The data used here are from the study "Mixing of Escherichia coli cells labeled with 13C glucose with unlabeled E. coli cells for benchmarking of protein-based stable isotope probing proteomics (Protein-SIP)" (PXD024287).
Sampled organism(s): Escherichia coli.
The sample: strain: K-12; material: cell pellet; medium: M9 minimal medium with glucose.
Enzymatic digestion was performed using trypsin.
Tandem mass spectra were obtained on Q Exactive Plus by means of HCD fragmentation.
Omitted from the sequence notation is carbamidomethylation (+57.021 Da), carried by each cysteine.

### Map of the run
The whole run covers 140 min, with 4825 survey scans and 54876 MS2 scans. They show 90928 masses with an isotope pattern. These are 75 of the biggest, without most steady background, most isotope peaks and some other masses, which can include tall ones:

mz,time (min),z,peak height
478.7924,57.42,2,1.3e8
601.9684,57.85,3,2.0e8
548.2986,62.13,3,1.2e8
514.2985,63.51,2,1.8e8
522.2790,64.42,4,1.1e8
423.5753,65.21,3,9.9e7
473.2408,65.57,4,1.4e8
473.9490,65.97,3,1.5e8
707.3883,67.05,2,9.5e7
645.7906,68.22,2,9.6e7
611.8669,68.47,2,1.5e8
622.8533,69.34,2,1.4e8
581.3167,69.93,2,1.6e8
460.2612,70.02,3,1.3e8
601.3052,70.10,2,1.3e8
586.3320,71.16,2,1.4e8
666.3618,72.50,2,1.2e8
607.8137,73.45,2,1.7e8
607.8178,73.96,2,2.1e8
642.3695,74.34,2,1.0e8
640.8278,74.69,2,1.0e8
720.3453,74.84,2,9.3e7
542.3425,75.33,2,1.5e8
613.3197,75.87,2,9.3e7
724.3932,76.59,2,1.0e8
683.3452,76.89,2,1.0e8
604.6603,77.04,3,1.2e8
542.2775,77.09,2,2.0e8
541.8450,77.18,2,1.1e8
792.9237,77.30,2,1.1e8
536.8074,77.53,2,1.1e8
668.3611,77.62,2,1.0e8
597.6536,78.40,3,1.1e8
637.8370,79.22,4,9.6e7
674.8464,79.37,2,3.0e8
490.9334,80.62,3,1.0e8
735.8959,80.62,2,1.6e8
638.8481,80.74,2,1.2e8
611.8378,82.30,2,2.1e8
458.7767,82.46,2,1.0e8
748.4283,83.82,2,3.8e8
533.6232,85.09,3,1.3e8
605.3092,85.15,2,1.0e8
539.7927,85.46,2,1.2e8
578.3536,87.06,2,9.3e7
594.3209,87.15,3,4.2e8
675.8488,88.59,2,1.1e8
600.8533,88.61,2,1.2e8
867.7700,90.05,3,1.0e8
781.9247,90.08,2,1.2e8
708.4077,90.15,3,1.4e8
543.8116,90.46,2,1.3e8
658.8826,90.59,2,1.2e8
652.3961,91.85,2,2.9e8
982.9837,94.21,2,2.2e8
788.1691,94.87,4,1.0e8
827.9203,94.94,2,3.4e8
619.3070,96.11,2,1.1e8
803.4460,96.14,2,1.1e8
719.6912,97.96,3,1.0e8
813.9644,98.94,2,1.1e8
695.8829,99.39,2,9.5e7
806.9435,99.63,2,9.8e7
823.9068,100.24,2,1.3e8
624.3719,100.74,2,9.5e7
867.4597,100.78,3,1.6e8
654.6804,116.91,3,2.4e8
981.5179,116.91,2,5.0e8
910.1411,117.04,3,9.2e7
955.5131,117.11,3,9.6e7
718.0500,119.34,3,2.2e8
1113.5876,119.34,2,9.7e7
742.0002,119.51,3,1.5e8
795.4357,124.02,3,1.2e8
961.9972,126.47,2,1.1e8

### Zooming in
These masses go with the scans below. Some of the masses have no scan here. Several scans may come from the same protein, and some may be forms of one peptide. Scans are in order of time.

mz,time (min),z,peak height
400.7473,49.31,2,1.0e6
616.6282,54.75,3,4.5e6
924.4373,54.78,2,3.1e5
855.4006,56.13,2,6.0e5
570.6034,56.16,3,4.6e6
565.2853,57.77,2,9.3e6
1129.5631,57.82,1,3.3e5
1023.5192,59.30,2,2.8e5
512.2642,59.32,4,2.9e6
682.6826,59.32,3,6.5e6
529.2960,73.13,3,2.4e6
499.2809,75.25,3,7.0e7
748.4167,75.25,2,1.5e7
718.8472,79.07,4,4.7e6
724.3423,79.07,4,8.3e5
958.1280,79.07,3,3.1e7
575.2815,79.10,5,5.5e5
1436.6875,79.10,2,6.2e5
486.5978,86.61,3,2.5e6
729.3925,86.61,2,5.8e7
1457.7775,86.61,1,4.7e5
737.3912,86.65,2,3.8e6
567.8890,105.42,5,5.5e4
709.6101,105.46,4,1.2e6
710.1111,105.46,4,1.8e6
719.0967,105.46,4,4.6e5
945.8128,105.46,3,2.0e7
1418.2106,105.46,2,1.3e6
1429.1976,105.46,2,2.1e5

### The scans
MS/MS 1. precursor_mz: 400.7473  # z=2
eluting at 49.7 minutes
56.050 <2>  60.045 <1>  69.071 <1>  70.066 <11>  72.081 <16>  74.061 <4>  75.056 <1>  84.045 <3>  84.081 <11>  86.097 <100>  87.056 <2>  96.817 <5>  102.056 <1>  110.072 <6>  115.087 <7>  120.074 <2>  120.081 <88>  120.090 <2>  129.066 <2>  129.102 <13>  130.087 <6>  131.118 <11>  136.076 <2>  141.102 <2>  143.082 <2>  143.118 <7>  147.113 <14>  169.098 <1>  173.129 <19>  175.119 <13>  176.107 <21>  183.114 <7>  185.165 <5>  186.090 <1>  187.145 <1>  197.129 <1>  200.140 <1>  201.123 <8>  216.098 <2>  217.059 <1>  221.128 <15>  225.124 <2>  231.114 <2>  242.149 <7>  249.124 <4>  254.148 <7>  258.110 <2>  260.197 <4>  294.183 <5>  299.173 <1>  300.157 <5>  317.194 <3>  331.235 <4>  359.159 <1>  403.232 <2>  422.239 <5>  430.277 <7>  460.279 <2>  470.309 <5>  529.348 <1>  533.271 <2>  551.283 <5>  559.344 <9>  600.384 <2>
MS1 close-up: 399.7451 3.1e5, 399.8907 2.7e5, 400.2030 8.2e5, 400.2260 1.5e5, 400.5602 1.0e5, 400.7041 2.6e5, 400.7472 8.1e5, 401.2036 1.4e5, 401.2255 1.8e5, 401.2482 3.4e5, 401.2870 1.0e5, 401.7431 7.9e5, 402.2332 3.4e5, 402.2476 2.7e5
Hits:
- LQVEAIK (confident)
Source protein: Aspartate carbamoyltransferase regulatory chain (pyrI, P0A7F5)
Peaks accounted for: 72.081 Imm-V, 84.045 Imm-E-H2O, 84.081 Imm-K-NH3, 86.097 Imm-L/I, 102.056 Imm-E, 129.102 y1-H2O, 130.087 y1-NH3, 147.113 y1, 225.124 b2-NH3, 242.149 b2, 260.197 y2, 300.157 int VEA, 331.235 y3, 460.279 y4, 559.344 y5

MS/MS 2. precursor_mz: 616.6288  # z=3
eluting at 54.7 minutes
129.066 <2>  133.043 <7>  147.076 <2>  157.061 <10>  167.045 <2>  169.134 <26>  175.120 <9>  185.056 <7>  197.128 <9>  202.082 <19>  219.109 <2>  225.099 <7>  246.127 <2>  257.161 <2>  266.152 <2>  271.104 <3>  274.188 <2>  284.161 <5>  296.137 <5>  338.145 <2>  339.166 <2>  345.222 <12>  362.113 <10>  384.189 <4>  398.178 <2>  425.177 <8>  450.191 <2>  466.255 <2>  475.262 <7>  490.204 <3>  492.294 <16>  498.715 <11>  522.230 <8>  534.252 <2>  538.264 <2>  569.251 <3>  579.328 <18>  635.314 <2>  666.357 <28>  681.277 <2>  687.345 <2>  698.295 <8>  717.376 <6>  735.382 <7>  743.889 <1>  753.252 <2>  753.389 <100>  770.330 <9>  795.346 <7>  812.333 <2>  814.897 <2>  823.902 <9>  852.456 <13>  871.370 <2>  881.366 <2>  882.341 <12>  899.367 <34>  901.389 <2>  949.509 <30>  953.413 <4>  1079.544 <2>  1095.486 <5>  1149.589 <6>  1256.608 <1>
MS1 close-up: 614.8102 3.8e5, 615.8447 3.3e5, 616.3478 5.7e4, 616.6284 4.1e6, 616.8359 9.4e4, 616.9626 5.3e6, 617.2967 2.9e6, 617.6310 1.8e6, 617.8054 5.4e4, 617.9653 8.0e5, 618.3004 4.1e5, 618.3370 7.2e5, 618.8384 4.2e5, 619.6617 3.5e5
Hits:
- SNCISHAEPVSSSFAVR (confident)
Source protein: Aspartate carbamoyltransferase regulatory chain (pyrI, P0A7F5)
Peaks accounted for: 133.043 Imm-C(cam), 169.134 int PV-CO, 175.120 y1, 185.056 b2-NH3, 197.128 int PV, 202.082 b2, 225.099 int SH, 257.161 y2-NH3, 266.152 int PVS-H2O, 274.188 y2, 284.161 int PVS, 296.137 int SHA, 338.145 int HAE, 345.222 y3, 362.113 b3, 425.177 int SHAE, 450.191 b8++, 466.255 y9-H2O++, 475.262 y9++, 490.204 b9-NH3++, 492.294 y4, 498.715 b9++, 579.328 y5, 635.314 y12-NH3++, 666.357 y6, 681.277 b6-H2O, 687.345 y13++, 735.382 y7-H2O, 743.889 y14++, 753.389 y7, 770.330 b7, 814.897 y15-H2O++, 823.902 y15++, 852.456 y8, 871.370 a8, 881.366 b8-H2O, 882.341 b8-NH3, 899.367 b8, 949.509 y9, 1095.486 b10, 1149.589 y11

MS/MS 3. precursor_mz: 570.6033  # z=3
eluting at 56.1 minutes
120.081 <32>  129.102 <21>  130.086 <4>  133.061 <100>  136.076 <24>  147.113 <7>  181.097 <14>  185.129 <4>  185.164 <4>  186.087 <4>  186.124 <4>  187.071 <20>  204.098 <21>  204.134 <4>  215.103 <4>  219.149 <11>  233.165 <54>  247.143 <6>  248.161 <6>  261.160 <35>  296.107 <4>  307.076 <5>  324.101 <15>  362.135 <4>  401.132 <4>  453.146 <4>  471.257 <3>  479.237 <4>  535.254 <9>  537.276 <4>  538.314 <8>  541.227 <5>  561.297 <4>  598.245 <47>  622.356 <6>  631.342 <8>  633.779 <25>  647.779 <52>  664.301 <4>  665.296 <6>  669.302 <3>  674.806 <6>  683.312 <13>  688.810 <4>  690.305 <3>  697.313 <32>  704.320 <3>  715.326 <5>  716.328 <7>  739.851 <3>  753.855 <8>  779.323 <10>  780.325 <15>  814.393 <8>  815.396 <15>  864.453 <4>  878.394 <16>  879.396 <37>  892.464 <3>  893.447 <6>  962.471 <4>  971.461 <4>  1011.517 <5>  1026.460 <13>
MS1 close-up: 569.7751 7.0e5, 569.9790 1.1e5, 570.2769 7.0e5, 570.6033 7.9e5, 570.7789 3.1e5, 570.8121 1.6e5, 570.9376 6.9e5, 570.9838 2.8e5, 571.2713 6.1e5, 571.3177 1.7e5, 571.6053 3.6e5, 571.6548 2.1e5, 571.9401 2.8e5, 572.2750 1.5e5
Hits:
- YCEKEFSHNVVLAN (confident)
Source protein: Aspartate carbamoyltransferase regulatory chain (pyrI, P0A7F5)
Peaks accounted for: 120.081 Imm-F, 133.061 y1, 136.076 Imm-Y, 185.129 int LA, 186.087 y2-H2O, 187.071 y2-NH3, 204.098 y2, 296.107 a2, 324.101 b2, 453.146 b3, 541.227 b8++, 598.245 b9++, 647.779 b10++, 697.313 b11++, 753.855 b12++
Apparently also in the isolation window: IFVDEGPSM[Oxidation]K/2 at m/z 569.78, with 147.113 y1, 261.160 b2, 535.254 y5, 664.301 y6, 779.323 y7, 878.394 y8

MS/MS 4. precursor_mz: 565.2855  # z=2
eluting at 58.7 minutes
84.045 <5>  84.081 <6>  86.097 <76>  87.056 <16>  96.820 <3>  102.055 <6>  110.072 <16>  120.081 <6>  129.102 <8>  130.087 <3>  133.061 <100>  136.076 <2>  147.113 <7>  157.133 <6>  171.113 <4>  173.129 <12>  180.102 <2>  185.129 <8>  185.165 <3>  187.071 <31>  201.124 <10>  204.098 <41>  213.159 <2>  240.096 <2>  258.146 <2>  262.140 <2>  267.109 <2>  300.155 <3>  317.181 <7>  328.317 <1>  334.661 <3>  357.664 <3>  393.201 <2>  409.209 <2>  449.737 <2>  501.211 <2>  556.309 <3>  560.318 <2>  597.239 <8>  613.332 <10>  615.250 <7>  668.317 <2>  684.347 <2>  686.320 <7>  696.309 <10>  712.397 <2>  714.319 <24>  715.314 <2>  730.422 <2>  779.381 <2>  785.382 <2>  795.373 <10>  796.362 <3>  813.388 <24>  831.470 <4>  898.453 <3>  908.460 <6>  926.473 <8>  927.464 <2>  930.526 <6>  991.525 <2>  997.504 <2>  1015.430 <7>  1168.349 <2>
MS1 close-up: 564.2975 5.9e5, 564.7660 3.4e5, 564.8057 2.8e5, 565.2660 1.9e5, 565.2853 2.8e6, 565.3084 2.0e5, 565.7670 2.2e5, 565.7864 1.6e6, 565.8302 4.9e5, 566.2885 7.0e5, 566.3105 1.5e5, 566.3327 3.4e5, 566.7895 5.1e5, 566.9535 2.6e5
Compared with scan 3, this peptide measures about 580.23 Da lighter. Recurring here: that scan's y1 and y2. Shifted by that mass, divided by the ion's charge: that scan's b10++ to 357.664 (b6++ here).
Hits:
- EFSHNVVLAN (confident)
Source protein: Aspartate carbamoyltransferase regulatory chain (pyrI, P0A7F5)
Peaks accounted for: 84.045 Imm-E-H2O, 86.097 Imm-L/I, 87.056 Imm-N, 102.055 a1, 110.072 Imm-H, 120.081 Imm-F, 133.061 y1, 157.133 int LA-CO, 185.129 int LA, 185.165 int VL-CO, 187.071 y2-NH3, 204.098 y2, 213.159 int VL, 300.155 y3-NH3, 317.181 y3, 357.664 b6++, 501.211 b4, 597.239 b5-H2O, 615.250 b5, 696.309 b6-H2O, 714.319 b6, 795.373 b7-H2O, 796.362 b7-NH3, 813.388 b7, 908.460 b8-H2O, 926.473 b8, 997.504 b9

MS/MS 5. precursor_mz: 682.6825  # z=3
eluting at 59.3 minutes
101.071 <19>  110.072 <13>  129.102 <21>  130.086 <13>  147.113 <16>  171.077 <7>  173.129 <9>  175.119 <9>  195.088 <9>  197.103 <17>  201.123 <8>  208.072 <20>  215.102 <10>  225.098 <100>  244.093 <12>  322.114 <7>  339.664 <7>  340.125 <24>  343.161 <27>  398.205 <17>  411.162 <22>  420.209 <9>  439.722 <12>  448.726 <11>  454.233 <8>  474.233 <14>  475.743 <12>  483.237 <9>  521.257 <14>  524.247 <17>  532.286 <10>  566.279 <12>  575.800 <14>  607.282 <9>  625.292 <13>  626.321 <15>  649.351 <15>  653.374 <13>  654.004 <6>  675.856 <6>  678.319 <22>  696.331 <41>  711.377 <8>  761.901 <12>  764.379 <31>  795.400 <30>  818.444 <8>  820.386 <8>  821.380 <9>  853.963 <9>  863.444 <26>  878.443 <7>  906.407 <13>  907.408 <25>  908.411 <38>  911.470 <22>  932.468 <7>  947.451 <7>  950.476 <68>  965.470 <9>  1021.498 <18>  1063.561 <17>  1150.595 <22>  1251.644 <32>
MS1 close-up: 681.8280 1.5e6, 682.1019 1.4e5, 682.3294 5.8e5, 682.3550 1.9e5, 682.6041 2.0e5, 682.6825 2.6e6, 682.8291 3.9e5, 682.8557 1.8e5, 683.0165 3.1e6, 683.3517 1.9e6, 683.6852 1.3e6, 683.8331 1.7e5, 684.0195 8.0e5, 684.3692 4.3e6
Hits:
- SHDALTAVTSLSVDKTSGEK (confident)
Source protein: Large ribosomal subunit protein bL32 (rpmF, P0A7N5)
Peaks accounted for: 110.072 Imm-H, 129.102 y1-H2O, 130.086 y1-NH3, 147.113 y1, 173.129 int VT-CO, 197.103 a2, 201.123 int VT, 215.102 int VD, 225.098 b2, 322.114 b3-H2O, 339.664 b7-H2O++, 340.125 b3, 398.205 b8++, 411.162 b4, 420.209 y4, 439.722 b9-H2O++, 448.726 b9++, 475.743 y9++, 483.237 b10-H2O++, 521.257 y5, 524.247 b5, 532.286 y10++, 575.800 y11++, 607.282 b6-H2O, 625.292 b6, 626.321 y12++, 649.351 y6, 675.856 y13++, 678.319 b7-H2O, 696.331 b7, 711.377 y14++, 761.901 y15++, 764.379 y7, 795.400 b8, 818.444 y16++, 853.963 y17++, 863.444 y8, 878.443 b9-H2O, 911.470 y18++, 932.468 y9-H2O, 950.476 y9, 965.470 b10-H2O, 1063.561 y10, 1150.595 y11, 1251.644 y12

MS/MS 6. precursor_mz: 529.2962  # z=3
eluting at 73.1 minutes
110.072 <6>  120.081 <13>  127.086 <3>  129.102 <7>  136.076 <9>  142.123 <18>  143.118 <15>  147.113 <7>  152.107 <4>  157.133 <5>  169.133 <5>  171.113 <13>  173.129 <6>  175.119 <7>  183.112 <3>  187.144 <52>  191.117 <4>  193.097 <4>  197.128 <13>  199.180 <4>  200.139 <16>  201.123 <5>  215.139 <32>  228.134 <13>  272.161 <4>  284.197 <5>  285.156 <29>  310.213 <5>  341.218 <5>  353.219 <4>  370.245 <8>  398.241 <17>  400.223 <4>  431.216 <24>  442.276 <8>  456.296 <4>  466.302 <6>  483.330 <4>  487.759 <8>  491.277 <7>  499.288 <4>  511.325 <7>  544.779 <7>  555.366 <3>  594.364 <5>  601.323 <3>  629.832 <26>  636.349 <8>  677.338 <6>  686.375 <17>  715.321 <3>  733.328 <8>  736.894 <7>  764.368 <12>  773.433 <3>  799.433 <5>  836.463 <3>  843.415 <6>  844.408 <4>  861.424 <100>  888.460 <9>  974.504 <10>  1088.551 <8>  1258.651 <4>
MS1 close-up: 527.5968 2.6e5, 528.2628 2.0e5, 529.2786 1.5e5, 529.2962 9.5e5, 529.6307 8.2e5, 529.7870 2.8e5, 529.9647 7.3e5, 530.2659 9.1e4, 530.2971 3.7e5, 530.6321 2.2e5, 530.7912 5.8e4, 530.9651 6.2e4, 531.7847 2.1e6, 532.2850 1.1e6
Hits:
- ITIGLNLPSGEMGRK (confident)
Source protein: Aspartate carbamoyltransferase regulatory chain (pyrI, P0A7F5)
Peaks accounted for: 129.102 y1-H2O, 143.118 int IG-CO, 147.113 y1, 171.113 int IG, 187.144 a2, 197.128 b2-H2O, 200.139 int LN-CO, 215.139 b2, 228.134 int LN, 272.161 int TIG, 284.197 int IGL, 285.156 int GLN, 310.213 b3-H2O, 341.218 int LNL, 398.241 int IGLN, 431.216 y8++, 487.759 y9++, 491.277 y4, 544.779 y10++, 594.364 b6-H2O, 601.323 y11++, 629.832 y12++, 677.338 y6, 686.375 y13++, 736.894 y14++, 764.368 y7, 843.415 y8-H2O, 844.408 y8-NH3, 861.424 y8, 974.504 y9, 1088.551 y10, 1258.651 y12

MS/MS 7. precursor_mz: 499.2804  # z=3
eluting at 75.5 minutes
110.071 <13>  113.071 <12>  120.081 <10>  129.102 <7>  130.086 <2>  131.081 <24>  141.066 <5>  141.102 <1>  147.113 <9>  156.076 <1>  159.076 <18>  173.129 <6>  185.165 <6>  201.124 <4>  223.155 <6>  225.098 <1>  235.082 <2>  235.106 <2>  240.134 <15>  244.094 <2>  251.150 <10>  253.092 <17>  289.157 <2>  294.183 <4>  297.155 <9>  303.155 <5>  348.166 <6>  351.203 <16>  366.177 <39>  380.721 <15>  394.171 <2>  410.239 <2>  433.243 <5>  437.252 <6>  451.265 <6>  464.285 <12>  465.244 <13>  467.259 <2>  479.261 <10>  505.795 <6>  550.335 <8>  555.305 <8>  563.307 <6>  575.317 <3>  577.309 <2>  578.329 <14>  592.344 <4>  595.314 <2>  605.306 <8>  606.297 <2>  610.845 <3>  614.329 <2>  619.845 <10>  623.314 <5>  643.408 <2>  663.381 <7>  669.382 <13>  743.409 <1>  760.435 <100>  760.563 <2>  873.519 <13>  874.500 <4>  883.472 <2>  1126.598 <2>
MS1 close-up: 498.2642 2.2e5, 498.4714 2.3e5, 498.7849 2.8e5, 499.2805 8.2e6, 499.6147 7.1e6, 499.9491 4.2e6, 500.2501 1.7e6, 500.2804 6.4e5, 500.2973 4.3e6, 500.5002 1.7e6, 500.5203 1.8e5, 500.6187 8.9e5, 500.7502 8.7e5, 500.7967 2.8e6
Hits:
- GTVIDHIPAQIGFK (confident)
Source protein: Aspartate carbamoyltransferase regulatory chain (pyrI, P0A7F5)
Peaks accounted for: 110.071 Imm-H, 120.081 Imm-F, 129.102 y1-H2O, 130.086 y1-NH3, 131.081 a2, 141.066 b2-H2O, 147.113 y1, 159.076 b2, 173.129 int TV-CO, 201.124 int TV, 223.155 int HI-CO, 225.098 int DH-CO, 240.134 b3-H2O, 251.150 int HI, 253.092 int DH, 294.183 y2, 297.155 int PAQ, 303.155 b6-H2O++, 351.203 y3, 366.177 int IDH, 380.721 y7++, 410.239 int IPAQ, 464.285 y4, 465.244 int VIDH, 467.259 int PAQIG, 479.261 int IDHI, 505.795 y9++, 563.307 y10++, 575.317 y5-NH3, 592.344 y5, 605.306 b6-H2O, 610.845 y11-H2O++, 614.329 int PAQIGF, 619.845 y11++, 623.314 b6, 663.381 y6, 669.382 y12++, 743.409 y7-NH3, 760.435 y7, 873.519 y8

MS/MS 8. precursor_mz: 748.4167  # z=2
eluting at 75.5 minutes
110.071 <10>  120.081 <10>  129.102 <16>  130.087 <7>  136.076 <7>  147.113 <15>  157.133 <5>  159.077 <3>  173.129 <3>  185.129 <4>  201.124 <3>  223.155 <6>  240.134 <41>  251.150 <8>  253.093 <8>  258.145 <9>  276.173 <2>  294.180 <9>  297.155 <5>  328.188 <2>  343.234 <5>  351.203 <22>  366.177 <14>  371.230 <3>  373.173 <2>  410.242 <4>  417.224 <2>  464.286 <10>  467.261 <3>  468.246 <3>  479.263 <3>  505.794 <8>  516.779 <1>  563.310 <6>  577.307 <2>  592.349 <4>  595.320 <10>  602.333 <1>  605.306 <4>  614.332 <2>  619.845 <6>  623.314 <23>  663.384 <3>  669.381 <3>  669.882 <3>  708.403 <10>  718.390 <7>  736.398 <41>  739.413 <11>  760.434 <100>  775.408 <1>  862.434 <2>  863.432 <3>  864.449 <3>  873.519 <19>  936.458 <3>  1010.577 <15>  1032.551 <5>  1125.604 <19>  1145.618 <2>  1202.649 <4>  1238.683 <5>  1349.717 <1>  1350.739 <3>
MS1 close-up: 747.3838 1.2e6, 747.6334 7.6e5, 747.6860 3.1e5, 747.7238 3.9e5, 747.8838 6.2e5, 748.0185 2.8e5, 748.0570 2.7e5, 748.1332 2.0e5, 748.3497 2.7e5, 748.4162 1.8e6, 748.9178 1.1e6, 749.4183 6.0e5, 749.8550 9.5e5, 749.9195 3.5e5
The same neutral mass as scan 7, at another charge and at about the same time. Recurring here: that scan's y5, y6, y7, y8, y9++, y10++, y11++ and y12++.
Hits:
- GTVIDHIPAQIGFK (confident)
Source protein: Aspartate carbamoyltransferase regulatory chain (pyrI, P0A7F5)
Peaks accounted for: 110.071 Imm-H, 120.081 Imm-F, 129.102 y1-H2O, 130.087 y1-NH3, 147.113 y1, 159.077 b2, 173.129 int TV-CO, 201.124 int TV, 223.155 int HI-CO, 240.134 b3-H2O, 251.150 int HI, 253.093 int DH, 258.145 b3, 276.173 y2-H2O, 294.180 y2, 297.155 int PAQ, 328.188 int VID, 343.234 a4, 351.203 y3, 366.177 int IDH, 371.230 b4, 410.242 int IPAQ, 417.224 b8++, 464.286 y4, 467.261 int PAQIG, 468.246 b5-H2O, 479.263 int IDHI, 505.794 y9++, 516.779 b10++, 563.310 y10++, 592.349 y5, 595.320 a6, 605.306 b6-H2O, 614.332 int PAQIGF, 619.845 y11++, 623.314 b6, 663.384 y6, 669.381 y12++, 669.882 y12++ iso1, 708.403 a7, 718.390 b7-H2O, 736.398 b7, 739.413 parent-H2O++, 760.434 y7, 873.519 y8, 1010.577 y9, 1032.551 b10, 1125.604 y10, 1145.618 b11, 1202.649 b12, 1238.683 y11, 1349.717 b13

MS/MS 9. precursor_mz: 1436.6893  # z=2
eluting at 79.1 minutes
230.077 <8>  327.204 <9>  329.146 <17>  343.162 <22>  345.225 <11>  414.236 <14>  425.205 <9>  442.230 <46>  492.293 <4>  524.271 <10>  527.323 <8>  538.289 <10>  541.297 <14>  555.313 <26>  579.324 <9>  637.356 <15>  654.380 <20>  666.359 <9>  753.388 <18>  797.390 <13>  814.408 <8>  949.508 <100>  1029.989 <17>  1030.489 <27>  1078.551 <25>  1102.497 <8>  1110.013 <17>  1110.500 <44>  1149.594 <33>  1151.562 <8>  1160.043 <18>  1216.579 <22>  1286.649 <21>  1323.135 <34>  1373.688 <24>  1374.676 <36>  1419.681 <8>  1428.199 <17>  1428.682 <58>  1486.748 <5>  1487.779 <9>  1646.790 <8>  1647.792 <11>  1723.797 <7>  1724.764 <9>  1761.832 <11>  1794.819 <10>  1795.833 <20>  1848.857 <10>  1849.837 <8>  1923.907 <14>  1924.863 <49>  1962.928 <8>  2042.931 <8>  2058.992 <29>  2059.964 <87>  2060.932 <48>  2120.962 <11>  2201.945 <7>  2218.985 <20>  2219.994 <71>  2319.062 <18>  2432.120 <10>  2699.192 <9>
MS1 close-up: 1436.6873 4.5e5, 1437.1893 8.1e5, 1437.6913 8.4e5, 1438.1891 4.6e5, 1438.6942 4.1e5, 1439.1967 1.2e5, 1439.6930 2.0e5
Relative to scan 2, this peptide measures about 1024.50 Da heavier. The peaks in common include scan 2's y3, y4, y5, y6, y7, y9 and y11. Moved by the same mass: that scan's b7 to 1794.819 (b16 here).
Hits:
- IDNVLVCPNSNCISHAEPVSSSFAVR (confident)
Source protein: Aspartate carbamoyltransferase regulatory chain (pyrI, P0A7F5)
Peaks accounted for: 230.077 int DN, 327.204 int NVL, 329.146 int DNV, 343.162 b3, 345.225 y3, 414.236 a4, 425.205 b4-NH3, 442.230 b4, 492.293 y4, 527.323 a5, 538.289 b5-NH3, 555.313 b5, 579.324 y5, 637.356 b6-NH3, 654.380 b6, 666.359 y6, 753.388 y7, 797.390 b7-NH3, 814.408 b7, 949.508 y9, 1029.989 y19++, 1030.489 y19++ iso1, 1078.551 y10, 1110.013 y20++, 1149.594 y11, 1286.649 y12, 1373.688 y13, 1428.199 parent-NH3++, 1486.748 y14, 1646.790 y15, 1647.792 y15 iso1, 1723.797 b15, 1794.819 b16, 1795.833 b16 iso1, 2058.992 y19, 2201.945 y20-NH3, 2218.985 y20

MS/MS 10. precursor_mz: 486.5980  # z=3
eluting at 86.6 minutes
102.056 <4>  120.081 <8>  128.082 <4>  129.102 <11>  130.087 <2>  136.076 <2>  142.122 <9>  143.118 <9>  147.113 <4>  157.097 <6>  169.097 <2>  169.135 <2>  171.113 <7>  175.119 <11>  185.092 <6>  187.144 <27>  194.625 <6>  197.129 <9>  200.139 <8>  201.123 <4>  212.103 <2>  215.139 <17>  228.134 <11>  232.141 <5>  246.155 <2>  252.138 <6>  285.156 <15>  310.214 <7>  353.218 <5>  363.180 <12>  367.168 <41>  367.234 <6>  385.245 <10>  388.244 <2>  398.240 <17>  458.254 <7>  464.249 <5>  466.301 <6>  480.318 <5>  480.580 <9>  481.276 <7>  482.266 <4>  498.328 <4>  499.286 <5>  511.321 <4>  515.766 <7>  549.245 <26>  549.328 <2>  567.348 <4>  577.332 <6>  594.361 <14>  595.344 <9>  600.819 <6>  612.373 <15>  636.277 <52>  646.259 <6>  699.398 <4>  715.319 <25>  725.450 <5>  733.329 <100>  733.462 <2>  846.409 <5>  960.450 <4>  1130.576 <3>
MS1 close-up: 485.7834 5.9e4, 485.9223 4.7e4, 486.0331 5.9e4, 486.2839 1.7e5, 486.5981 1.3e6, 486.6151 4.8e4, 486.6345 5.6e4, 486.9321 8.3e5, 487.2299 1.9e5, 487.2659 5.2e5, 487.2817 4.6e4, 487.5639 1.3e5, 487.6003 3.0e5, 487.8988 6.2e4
Compared with scan 6, this peptide measures about 128.09 Da lighter. The peaks in common include that scan's b2. Moved by the same mass, divided by the ion's charge: that scan's y4 to 363.180 (y3 here), y6 to 549.245 (y5 here), y7 to 636.277 (y6 here), y8 to 733.329 (y7 here), y8++ to 367.168 (y7++ here).
Hits:
- ITIGLNLPSGEMGR (confident)
Source protein: Aspartate carbamoyltransferase regulatory chain (pyrI, P0A7F5)
Peaks accounted for: 102.056 Imm-E, 143.118 int IG-CO, 157.097 int PS-CO, 171.113 int IG, 175.119 y1, 185.092 int PS, 187.144 a2, 197.129 b2-H2O, 200.139 int LN-CO, 215.139 b2, 228.134 int LN, 232.141 y2, 285.156 int GLN, 310.214 b3-H2O, 363.180 y3, 367.168 y7++, 367.234 b4-H2O, 385.245 b4, 398.240 int IGLN, 480.318 b5-H2O, 498.328 b5, 549.245 y5, 594.361 b6-H2O, 595.344 b6-NH3, 612.373 b6, 636.277 y6, 715.319 y7-H2O, 725.450 b7, 733.329 y7, 846.409 y8, 960.450 y9

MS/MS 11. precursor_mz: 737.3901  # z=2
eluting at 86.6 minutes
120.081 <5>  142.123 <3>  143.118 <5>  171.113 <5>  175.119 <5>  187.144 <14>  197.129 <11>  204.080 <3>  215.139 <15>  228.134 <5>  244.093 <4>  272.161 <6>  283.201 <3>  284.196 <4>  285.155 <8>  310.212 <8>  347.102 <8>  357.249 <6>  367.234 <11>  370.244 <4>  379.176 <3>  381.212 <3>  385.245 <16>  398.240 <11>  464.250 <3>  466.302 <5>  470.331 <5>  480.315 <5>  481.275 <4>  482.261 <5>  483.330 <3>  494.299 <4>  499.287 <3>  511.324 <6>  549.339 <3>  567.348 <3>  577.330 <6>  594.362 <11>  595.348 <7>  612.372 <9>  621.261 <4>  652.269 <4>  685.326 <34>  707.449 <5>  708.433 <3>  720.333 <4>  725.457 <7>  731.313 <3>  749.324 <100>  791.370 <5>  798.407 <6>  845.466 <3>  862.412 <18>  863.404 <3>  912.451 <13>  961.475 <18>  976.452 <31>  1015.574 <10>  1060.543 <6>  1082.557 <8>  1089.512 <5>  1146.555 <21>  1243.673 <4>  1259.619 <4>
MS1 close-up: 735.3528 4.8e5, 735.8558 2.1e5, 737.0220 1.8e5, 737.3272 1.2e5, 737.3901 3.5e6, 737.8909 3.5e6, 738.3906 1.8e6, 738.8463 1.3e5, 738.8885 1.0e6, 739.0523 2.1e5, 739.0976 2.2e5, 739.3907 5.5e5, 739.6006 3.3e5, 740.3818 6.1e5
Compared with scan 10, this peptide measures about 15.99 Da heavier. The peaks in common include that scan's b2, b4, b6, b7 and y1. Moved by the same mass: that scan's y3 to 379.176, y6 to 652.269, y7 to 749.324, y8 to 862.412, y9 to 976.452.
Hits:
- ITIGLNLPSGEM[Oxidation]GR (confident)
Source protein: Aspartate carbamoyltransferase regulatory chain (pyrI, P0A7F5)
Peaks accounted for: 143.118 int IG-CO, 171.113 int IG, 175.119 y1, 187.144 a2, 197.129 b2-H2O, 215.139 b2, 228.134 int LN, 272.161 int TIG, 284.196 int IGL, 285.155 int GLN, 310.212 b3-H2O, 357.249 a4, 367.234 b4-H2O, 379.176 y3, 385.245 b4, 398.240 int IGLN, 480.315 b5-H2O, 594.362 b6-H2O, 595.348 b6-NH3, 612.372 b6, 652.269 y6, 685.326 y7-CH4SO, 707.449 b7-H2O, 708.433 b7-NH3, 725.457 b7, 731.313 y7-H2O, 749.324 y7, 798.407 y8-CH4SO, 862.412 y8, 912.451 y9-CH4SO, 976.452 y9, 1082.557 y11-CH4SO, 1146.555 y11

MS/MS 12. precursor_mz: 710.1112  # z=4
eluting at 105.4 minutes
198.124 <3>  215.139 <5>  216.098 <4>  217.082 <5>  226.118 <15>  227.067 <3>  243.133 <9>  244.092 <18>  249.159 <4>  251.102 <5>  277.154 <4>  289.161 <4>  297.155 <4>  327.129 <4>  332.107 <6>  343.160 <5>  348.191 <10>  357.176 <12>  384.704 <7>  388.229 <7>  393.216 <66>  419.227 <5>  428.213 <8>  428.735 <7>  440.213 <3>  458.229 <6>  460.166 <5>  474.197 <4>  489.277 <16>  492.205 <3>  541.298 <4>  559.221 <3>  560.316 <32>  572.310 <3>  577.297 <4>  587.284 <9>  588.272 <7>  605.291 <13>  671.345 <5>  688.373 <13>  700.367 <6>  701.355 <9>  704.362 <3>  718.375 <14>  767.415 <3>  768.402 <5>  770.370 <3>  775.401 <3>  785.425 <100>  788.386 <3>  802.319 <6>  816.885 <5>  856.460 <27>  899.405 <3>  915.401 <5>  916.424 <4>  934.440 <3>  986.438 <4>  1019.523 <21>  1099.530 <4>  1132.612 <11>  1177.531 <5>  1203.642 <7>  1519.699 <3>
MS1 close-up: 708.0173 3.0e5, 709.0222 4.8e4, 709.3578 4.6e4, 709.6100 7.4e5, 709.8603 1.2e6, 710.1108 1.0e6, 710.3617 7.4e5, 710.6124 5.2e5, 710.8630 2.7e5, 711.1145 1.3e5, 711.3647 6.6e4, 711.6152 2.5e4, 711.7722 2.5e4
Hits:
- IENTFLSEDQVDQLALYAPQATVNR selected as M+2 (confident)
Source protein: Aspartate carbamoyltransferase regulatory chain (pyrI, P0A7F5)
Peaks accounted for: 198.124 int PQ-CO, 215.139 a2, 216.098 int NT, 217.082 int SE, 226.118 int PQ, 243.133 b2, 244.092 int EN, 249.159 int LY-CO, 277.154 int LY, 289.161 y2, 297.155 int APQ, 332.107 int SED, 343.160 int DQV, 348.191 int FLS, 357.176 b3, 384.704 y7-NH3++, 388.229 y3, 393.216 y7++, 419.227 int ALYA, 428.213 int DQLA, 428.735 y8++, 440.213 b4-H2O, 460.166 int SEDQ, 489.277 y4, 492.205 int ENTF, 560.316 y5, 577.297 a5, 587.284 b5-H2O, 605.291 b5, 671.345 y6-NH3, 688.373 y6, 700.367 b6-H2O, 701.355 b6-NH3, 718.375 b6, 767.415 y7-H2O, 768.402 y7-NH3, 785.425 y7, 788.386 b7-NH3, 856.460 y8, 1019.523 y9, 1132.612 y10, 1177.531 b10, 1203.642 y11, 1519.699 b13

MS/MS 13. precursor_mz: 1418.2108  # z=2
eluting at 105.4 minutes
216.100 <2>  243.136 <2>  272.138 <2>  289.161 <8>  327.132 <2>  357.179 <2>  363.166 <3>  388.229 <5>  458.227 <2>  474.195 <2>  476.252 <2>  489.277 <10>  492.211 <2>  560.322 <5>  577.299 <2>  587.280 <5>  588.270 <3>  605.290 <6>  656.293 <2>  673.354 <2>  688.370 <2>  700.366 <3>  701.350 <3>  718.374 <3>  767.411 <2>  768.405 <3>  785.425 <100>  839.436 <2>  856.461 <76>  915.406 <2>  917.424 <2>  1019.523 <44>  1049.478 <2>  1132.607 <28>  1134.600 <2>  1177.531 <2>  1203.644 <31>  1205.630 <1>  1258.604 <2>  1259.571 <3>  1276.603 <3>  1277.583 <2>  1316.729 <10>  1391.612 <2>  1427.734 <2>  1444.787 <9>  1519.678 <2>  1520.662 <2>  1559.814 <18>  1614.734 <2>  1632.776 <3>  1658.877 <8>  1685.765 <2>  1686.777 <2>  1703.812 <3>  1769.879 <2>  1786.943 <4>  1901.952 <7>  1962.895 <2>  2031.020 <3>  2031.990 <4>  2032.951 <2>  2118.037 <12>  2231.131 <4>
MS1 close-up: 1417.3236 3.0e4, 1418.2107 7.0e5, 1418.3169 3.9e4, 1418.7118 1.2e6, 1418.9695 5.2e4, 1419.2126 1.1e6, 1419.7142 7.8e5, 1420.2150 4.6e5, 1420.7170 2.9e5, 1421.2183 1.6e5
Hits:
- IENTFLSEDQVDQLALYAPQATVNR (confident)
Source protein: Aspartate carbamoyltransferase regulatory chain (pyrI, P0A7F5)
Peaks accounted for: 243.136 b2, 272.138 y2-NH3, 289.161 y2, 357.179 b3, 363.166 int NTF, 388.229 y3, 458.227 b4, 476.252 int NTFL, 489.277 y4, 492.211 int ENTF, 577.299 a5, 587.280 b5-H2O, 588.270 b5-NH3, 605.290 b5, 688.370 y6, 700.366 b6-H2O, 701.350 b6-NH3, 718.374 b6, 767.411 y7-H2O, 768.405 y7-NH3, 785.425 y7, 839.436 y8-NH3, 856.461 y8, 917.424 b8-NH3, 1019.523 y9, 1049.478 b9, 1132.607 y10, 1177.531 b10, 1203.644 y11, 1258.604 b11-H2O, 1259.571 b11-NH3, 1276.603 b11, 1316.729 y12, 1391.612 b12, 1444.787 y13, 1519.678 b13, 1559.814 y14, 1632.776 b14, 1658.877 y15, 1686.777 b15-NH3, 1703.812 b15, 1786.943 y16, 1901.952 y17, 2031.020 y18, 2118.037 y19, 2231.131 y20

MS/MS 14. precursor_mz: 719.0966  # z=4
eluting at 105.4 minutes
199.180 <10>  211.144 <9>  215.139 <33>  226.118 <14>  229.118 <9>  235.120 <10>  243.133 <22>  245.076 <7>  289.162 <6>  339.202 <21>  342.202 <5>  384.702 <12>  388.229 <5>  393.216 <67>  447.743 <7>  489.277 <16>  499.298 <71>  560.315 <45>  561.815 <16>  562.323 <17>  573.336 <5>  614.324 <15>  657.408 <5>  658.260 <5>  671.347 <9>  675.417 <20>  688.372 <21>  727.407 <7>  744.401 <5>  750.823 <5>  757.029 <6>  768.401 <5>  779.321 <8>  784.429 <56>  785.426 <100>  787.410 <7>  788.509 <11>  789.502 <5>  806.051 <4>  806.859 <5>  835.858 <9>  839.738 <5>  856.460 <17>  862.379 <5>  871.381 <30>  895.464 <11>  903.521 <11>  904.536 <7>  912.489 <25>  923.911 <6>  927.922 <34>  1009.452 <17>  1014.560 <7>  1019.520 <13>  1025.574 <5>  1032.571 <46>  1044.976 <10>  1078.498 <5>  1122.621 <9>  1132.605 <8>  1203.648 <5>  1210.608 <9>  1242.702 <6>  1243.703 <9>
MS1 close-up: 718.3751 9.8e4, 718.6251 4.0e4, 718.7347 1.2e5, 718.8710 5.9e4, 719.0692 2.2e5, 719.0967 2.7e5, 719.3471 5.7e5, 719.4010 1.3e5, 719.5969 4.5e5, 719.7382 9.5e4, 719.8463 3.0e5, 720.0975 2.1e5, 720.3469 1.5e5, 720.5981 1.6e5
Relative to scan 13, the neutral mass is about 37.95 Da heavier. Shared peaks include that scan's y3, y4, y6, y7, y8, y9, y10 and y11.
Hits:
- IENTFLSEDQVDQLALYAPQATVNR + a calcium ion in place of two protons (+37.947 Da) (site open) (fairly confident)
Source protein: Aspartate carbamoyltransferase regulatory chain (pyrI, P0A7F5)
Peaks accounted for: 215.139 a2, 243.133 b2, 289.162 y2, 384.702 y7-NH3++, 388.229 y3, 393.216 y7++, 489.277 y4, 560.315 y5, 671.347 y6-NH3, 688.372 y6, 768.401 y7-NH3, 785.426 y7, 856.460 y8, 1019.520 y9, 1078.498 y19++, 1132.605 y10, 1203.648 y11

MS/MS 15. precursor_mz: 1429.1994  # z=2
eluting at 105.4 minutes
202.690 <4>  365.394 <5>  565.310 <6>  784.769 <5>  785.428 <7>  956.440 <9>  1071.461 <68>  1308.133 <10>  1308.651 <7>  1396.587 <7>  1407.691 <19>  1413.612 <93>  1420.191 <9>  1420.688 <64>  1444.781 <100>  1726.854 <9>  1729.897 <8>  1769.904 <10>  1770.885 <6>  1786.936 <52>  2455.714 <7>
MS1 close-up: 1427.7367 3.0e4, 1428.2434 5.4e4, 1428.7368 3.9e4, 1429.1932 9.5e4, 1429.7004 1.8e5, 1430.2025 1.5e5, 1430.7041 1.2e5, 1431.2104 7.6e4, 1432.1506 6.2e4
Hits: no reliable match

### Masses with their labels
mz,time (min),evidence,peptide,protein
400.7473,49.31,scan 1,LQVEAIK,pyrI
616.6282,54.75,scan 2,SNCISHAEPVSSSFAVR,pyrI
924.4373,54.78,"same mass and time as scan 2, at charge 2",SNCISHAEPVSSSFAVR,pyrI
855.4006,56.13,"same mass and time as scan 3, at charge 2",YCEKEFSHNVVLAN,pyrI
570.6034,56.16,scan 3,YCEKEFSHNVVLAN,pyrI
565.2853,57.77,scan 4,EFSHNVVLAN,pyrI
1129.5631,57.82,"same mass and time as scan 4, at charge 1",EFSHNVVLAN,pyrI
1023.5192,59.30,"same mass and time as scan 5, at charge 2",SHDALTAVTSLSVDKTSGEK,rpmF
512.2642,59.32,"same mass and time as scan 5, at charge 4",SHDALTAVTSLSVDKTSGEK,rpmF
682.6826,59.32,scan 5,SHDALTAVTSLSVDKTSGEK,rpmF
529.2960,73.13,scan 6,ITIGLNLPSGEMGRK,pyrI
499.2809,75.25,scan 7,GTVIDHIPAQIGFK,pyrI
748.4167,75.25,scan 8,GTVIDHIPAQIGFK,pyrI
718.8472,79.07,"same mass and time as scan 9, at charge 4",IDNVLVCPNSNCISHAEPVSSSFAVR,pyrI
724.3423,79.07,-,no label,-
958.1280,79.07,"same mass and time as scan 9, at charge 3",IDNVLVCPNSNCISHAEPVSSSFAVR,pyrI
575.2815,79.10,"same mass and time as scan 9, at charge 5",IDNVLVCPNSNCISHAEPVSSSFAVR,pyrI
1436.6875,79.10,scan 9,IDNVLVCPNSNCISHAEPVSSSFAVR,pyrI
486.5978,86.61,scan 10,ITIGLNLPSGEMGR,pyrI
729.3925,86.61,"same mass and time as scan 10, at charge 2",ITIGLNLPSGEMGR,pyrI
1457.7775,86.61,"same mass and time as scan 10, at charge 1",ITIGLNLPSGEMGR,pyrI
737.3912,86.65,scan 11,ITIGLNLPSGEM[Oxidation]GR,pyrI
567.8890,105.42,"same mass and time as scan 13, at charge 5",IENTFLSEDQVDQLALYAPQATVNR,pyrI
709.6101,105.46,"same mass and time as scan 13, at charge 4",IENTFLSEDQVDQLALYAPQATVNR,pyrI
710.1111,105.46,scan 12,IENTFLSEDQVDQLALYAPQATVNR selected as M+2,pyrI
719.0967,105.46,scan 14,"IENTFLSEDQVDQLALYAPQATVNR plus a calcium ion in place of two protons (+37.947 Da), site not determined",pyrI
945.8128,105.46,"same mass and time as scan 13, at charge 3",IENTFLSEDQVDQLALYAPQATVNR,pyrI
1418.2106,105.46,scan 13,IENTFLSEDQVDQLALYAPQATVNR,pyrI
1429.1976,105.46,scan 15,no label,-

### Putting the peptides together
- Scans 1, 2, 3, 4, 6, 7, 8, 9, 10, 11, 12, 13 and 14: 9 peptides of Aspartate carbamoyltransferase regulatory chain (pyrI, P0A7F5). These scans cover residues 7-13, 15-28, 42-56, 61-85, 103-128 and 140-153 of its 153 residues.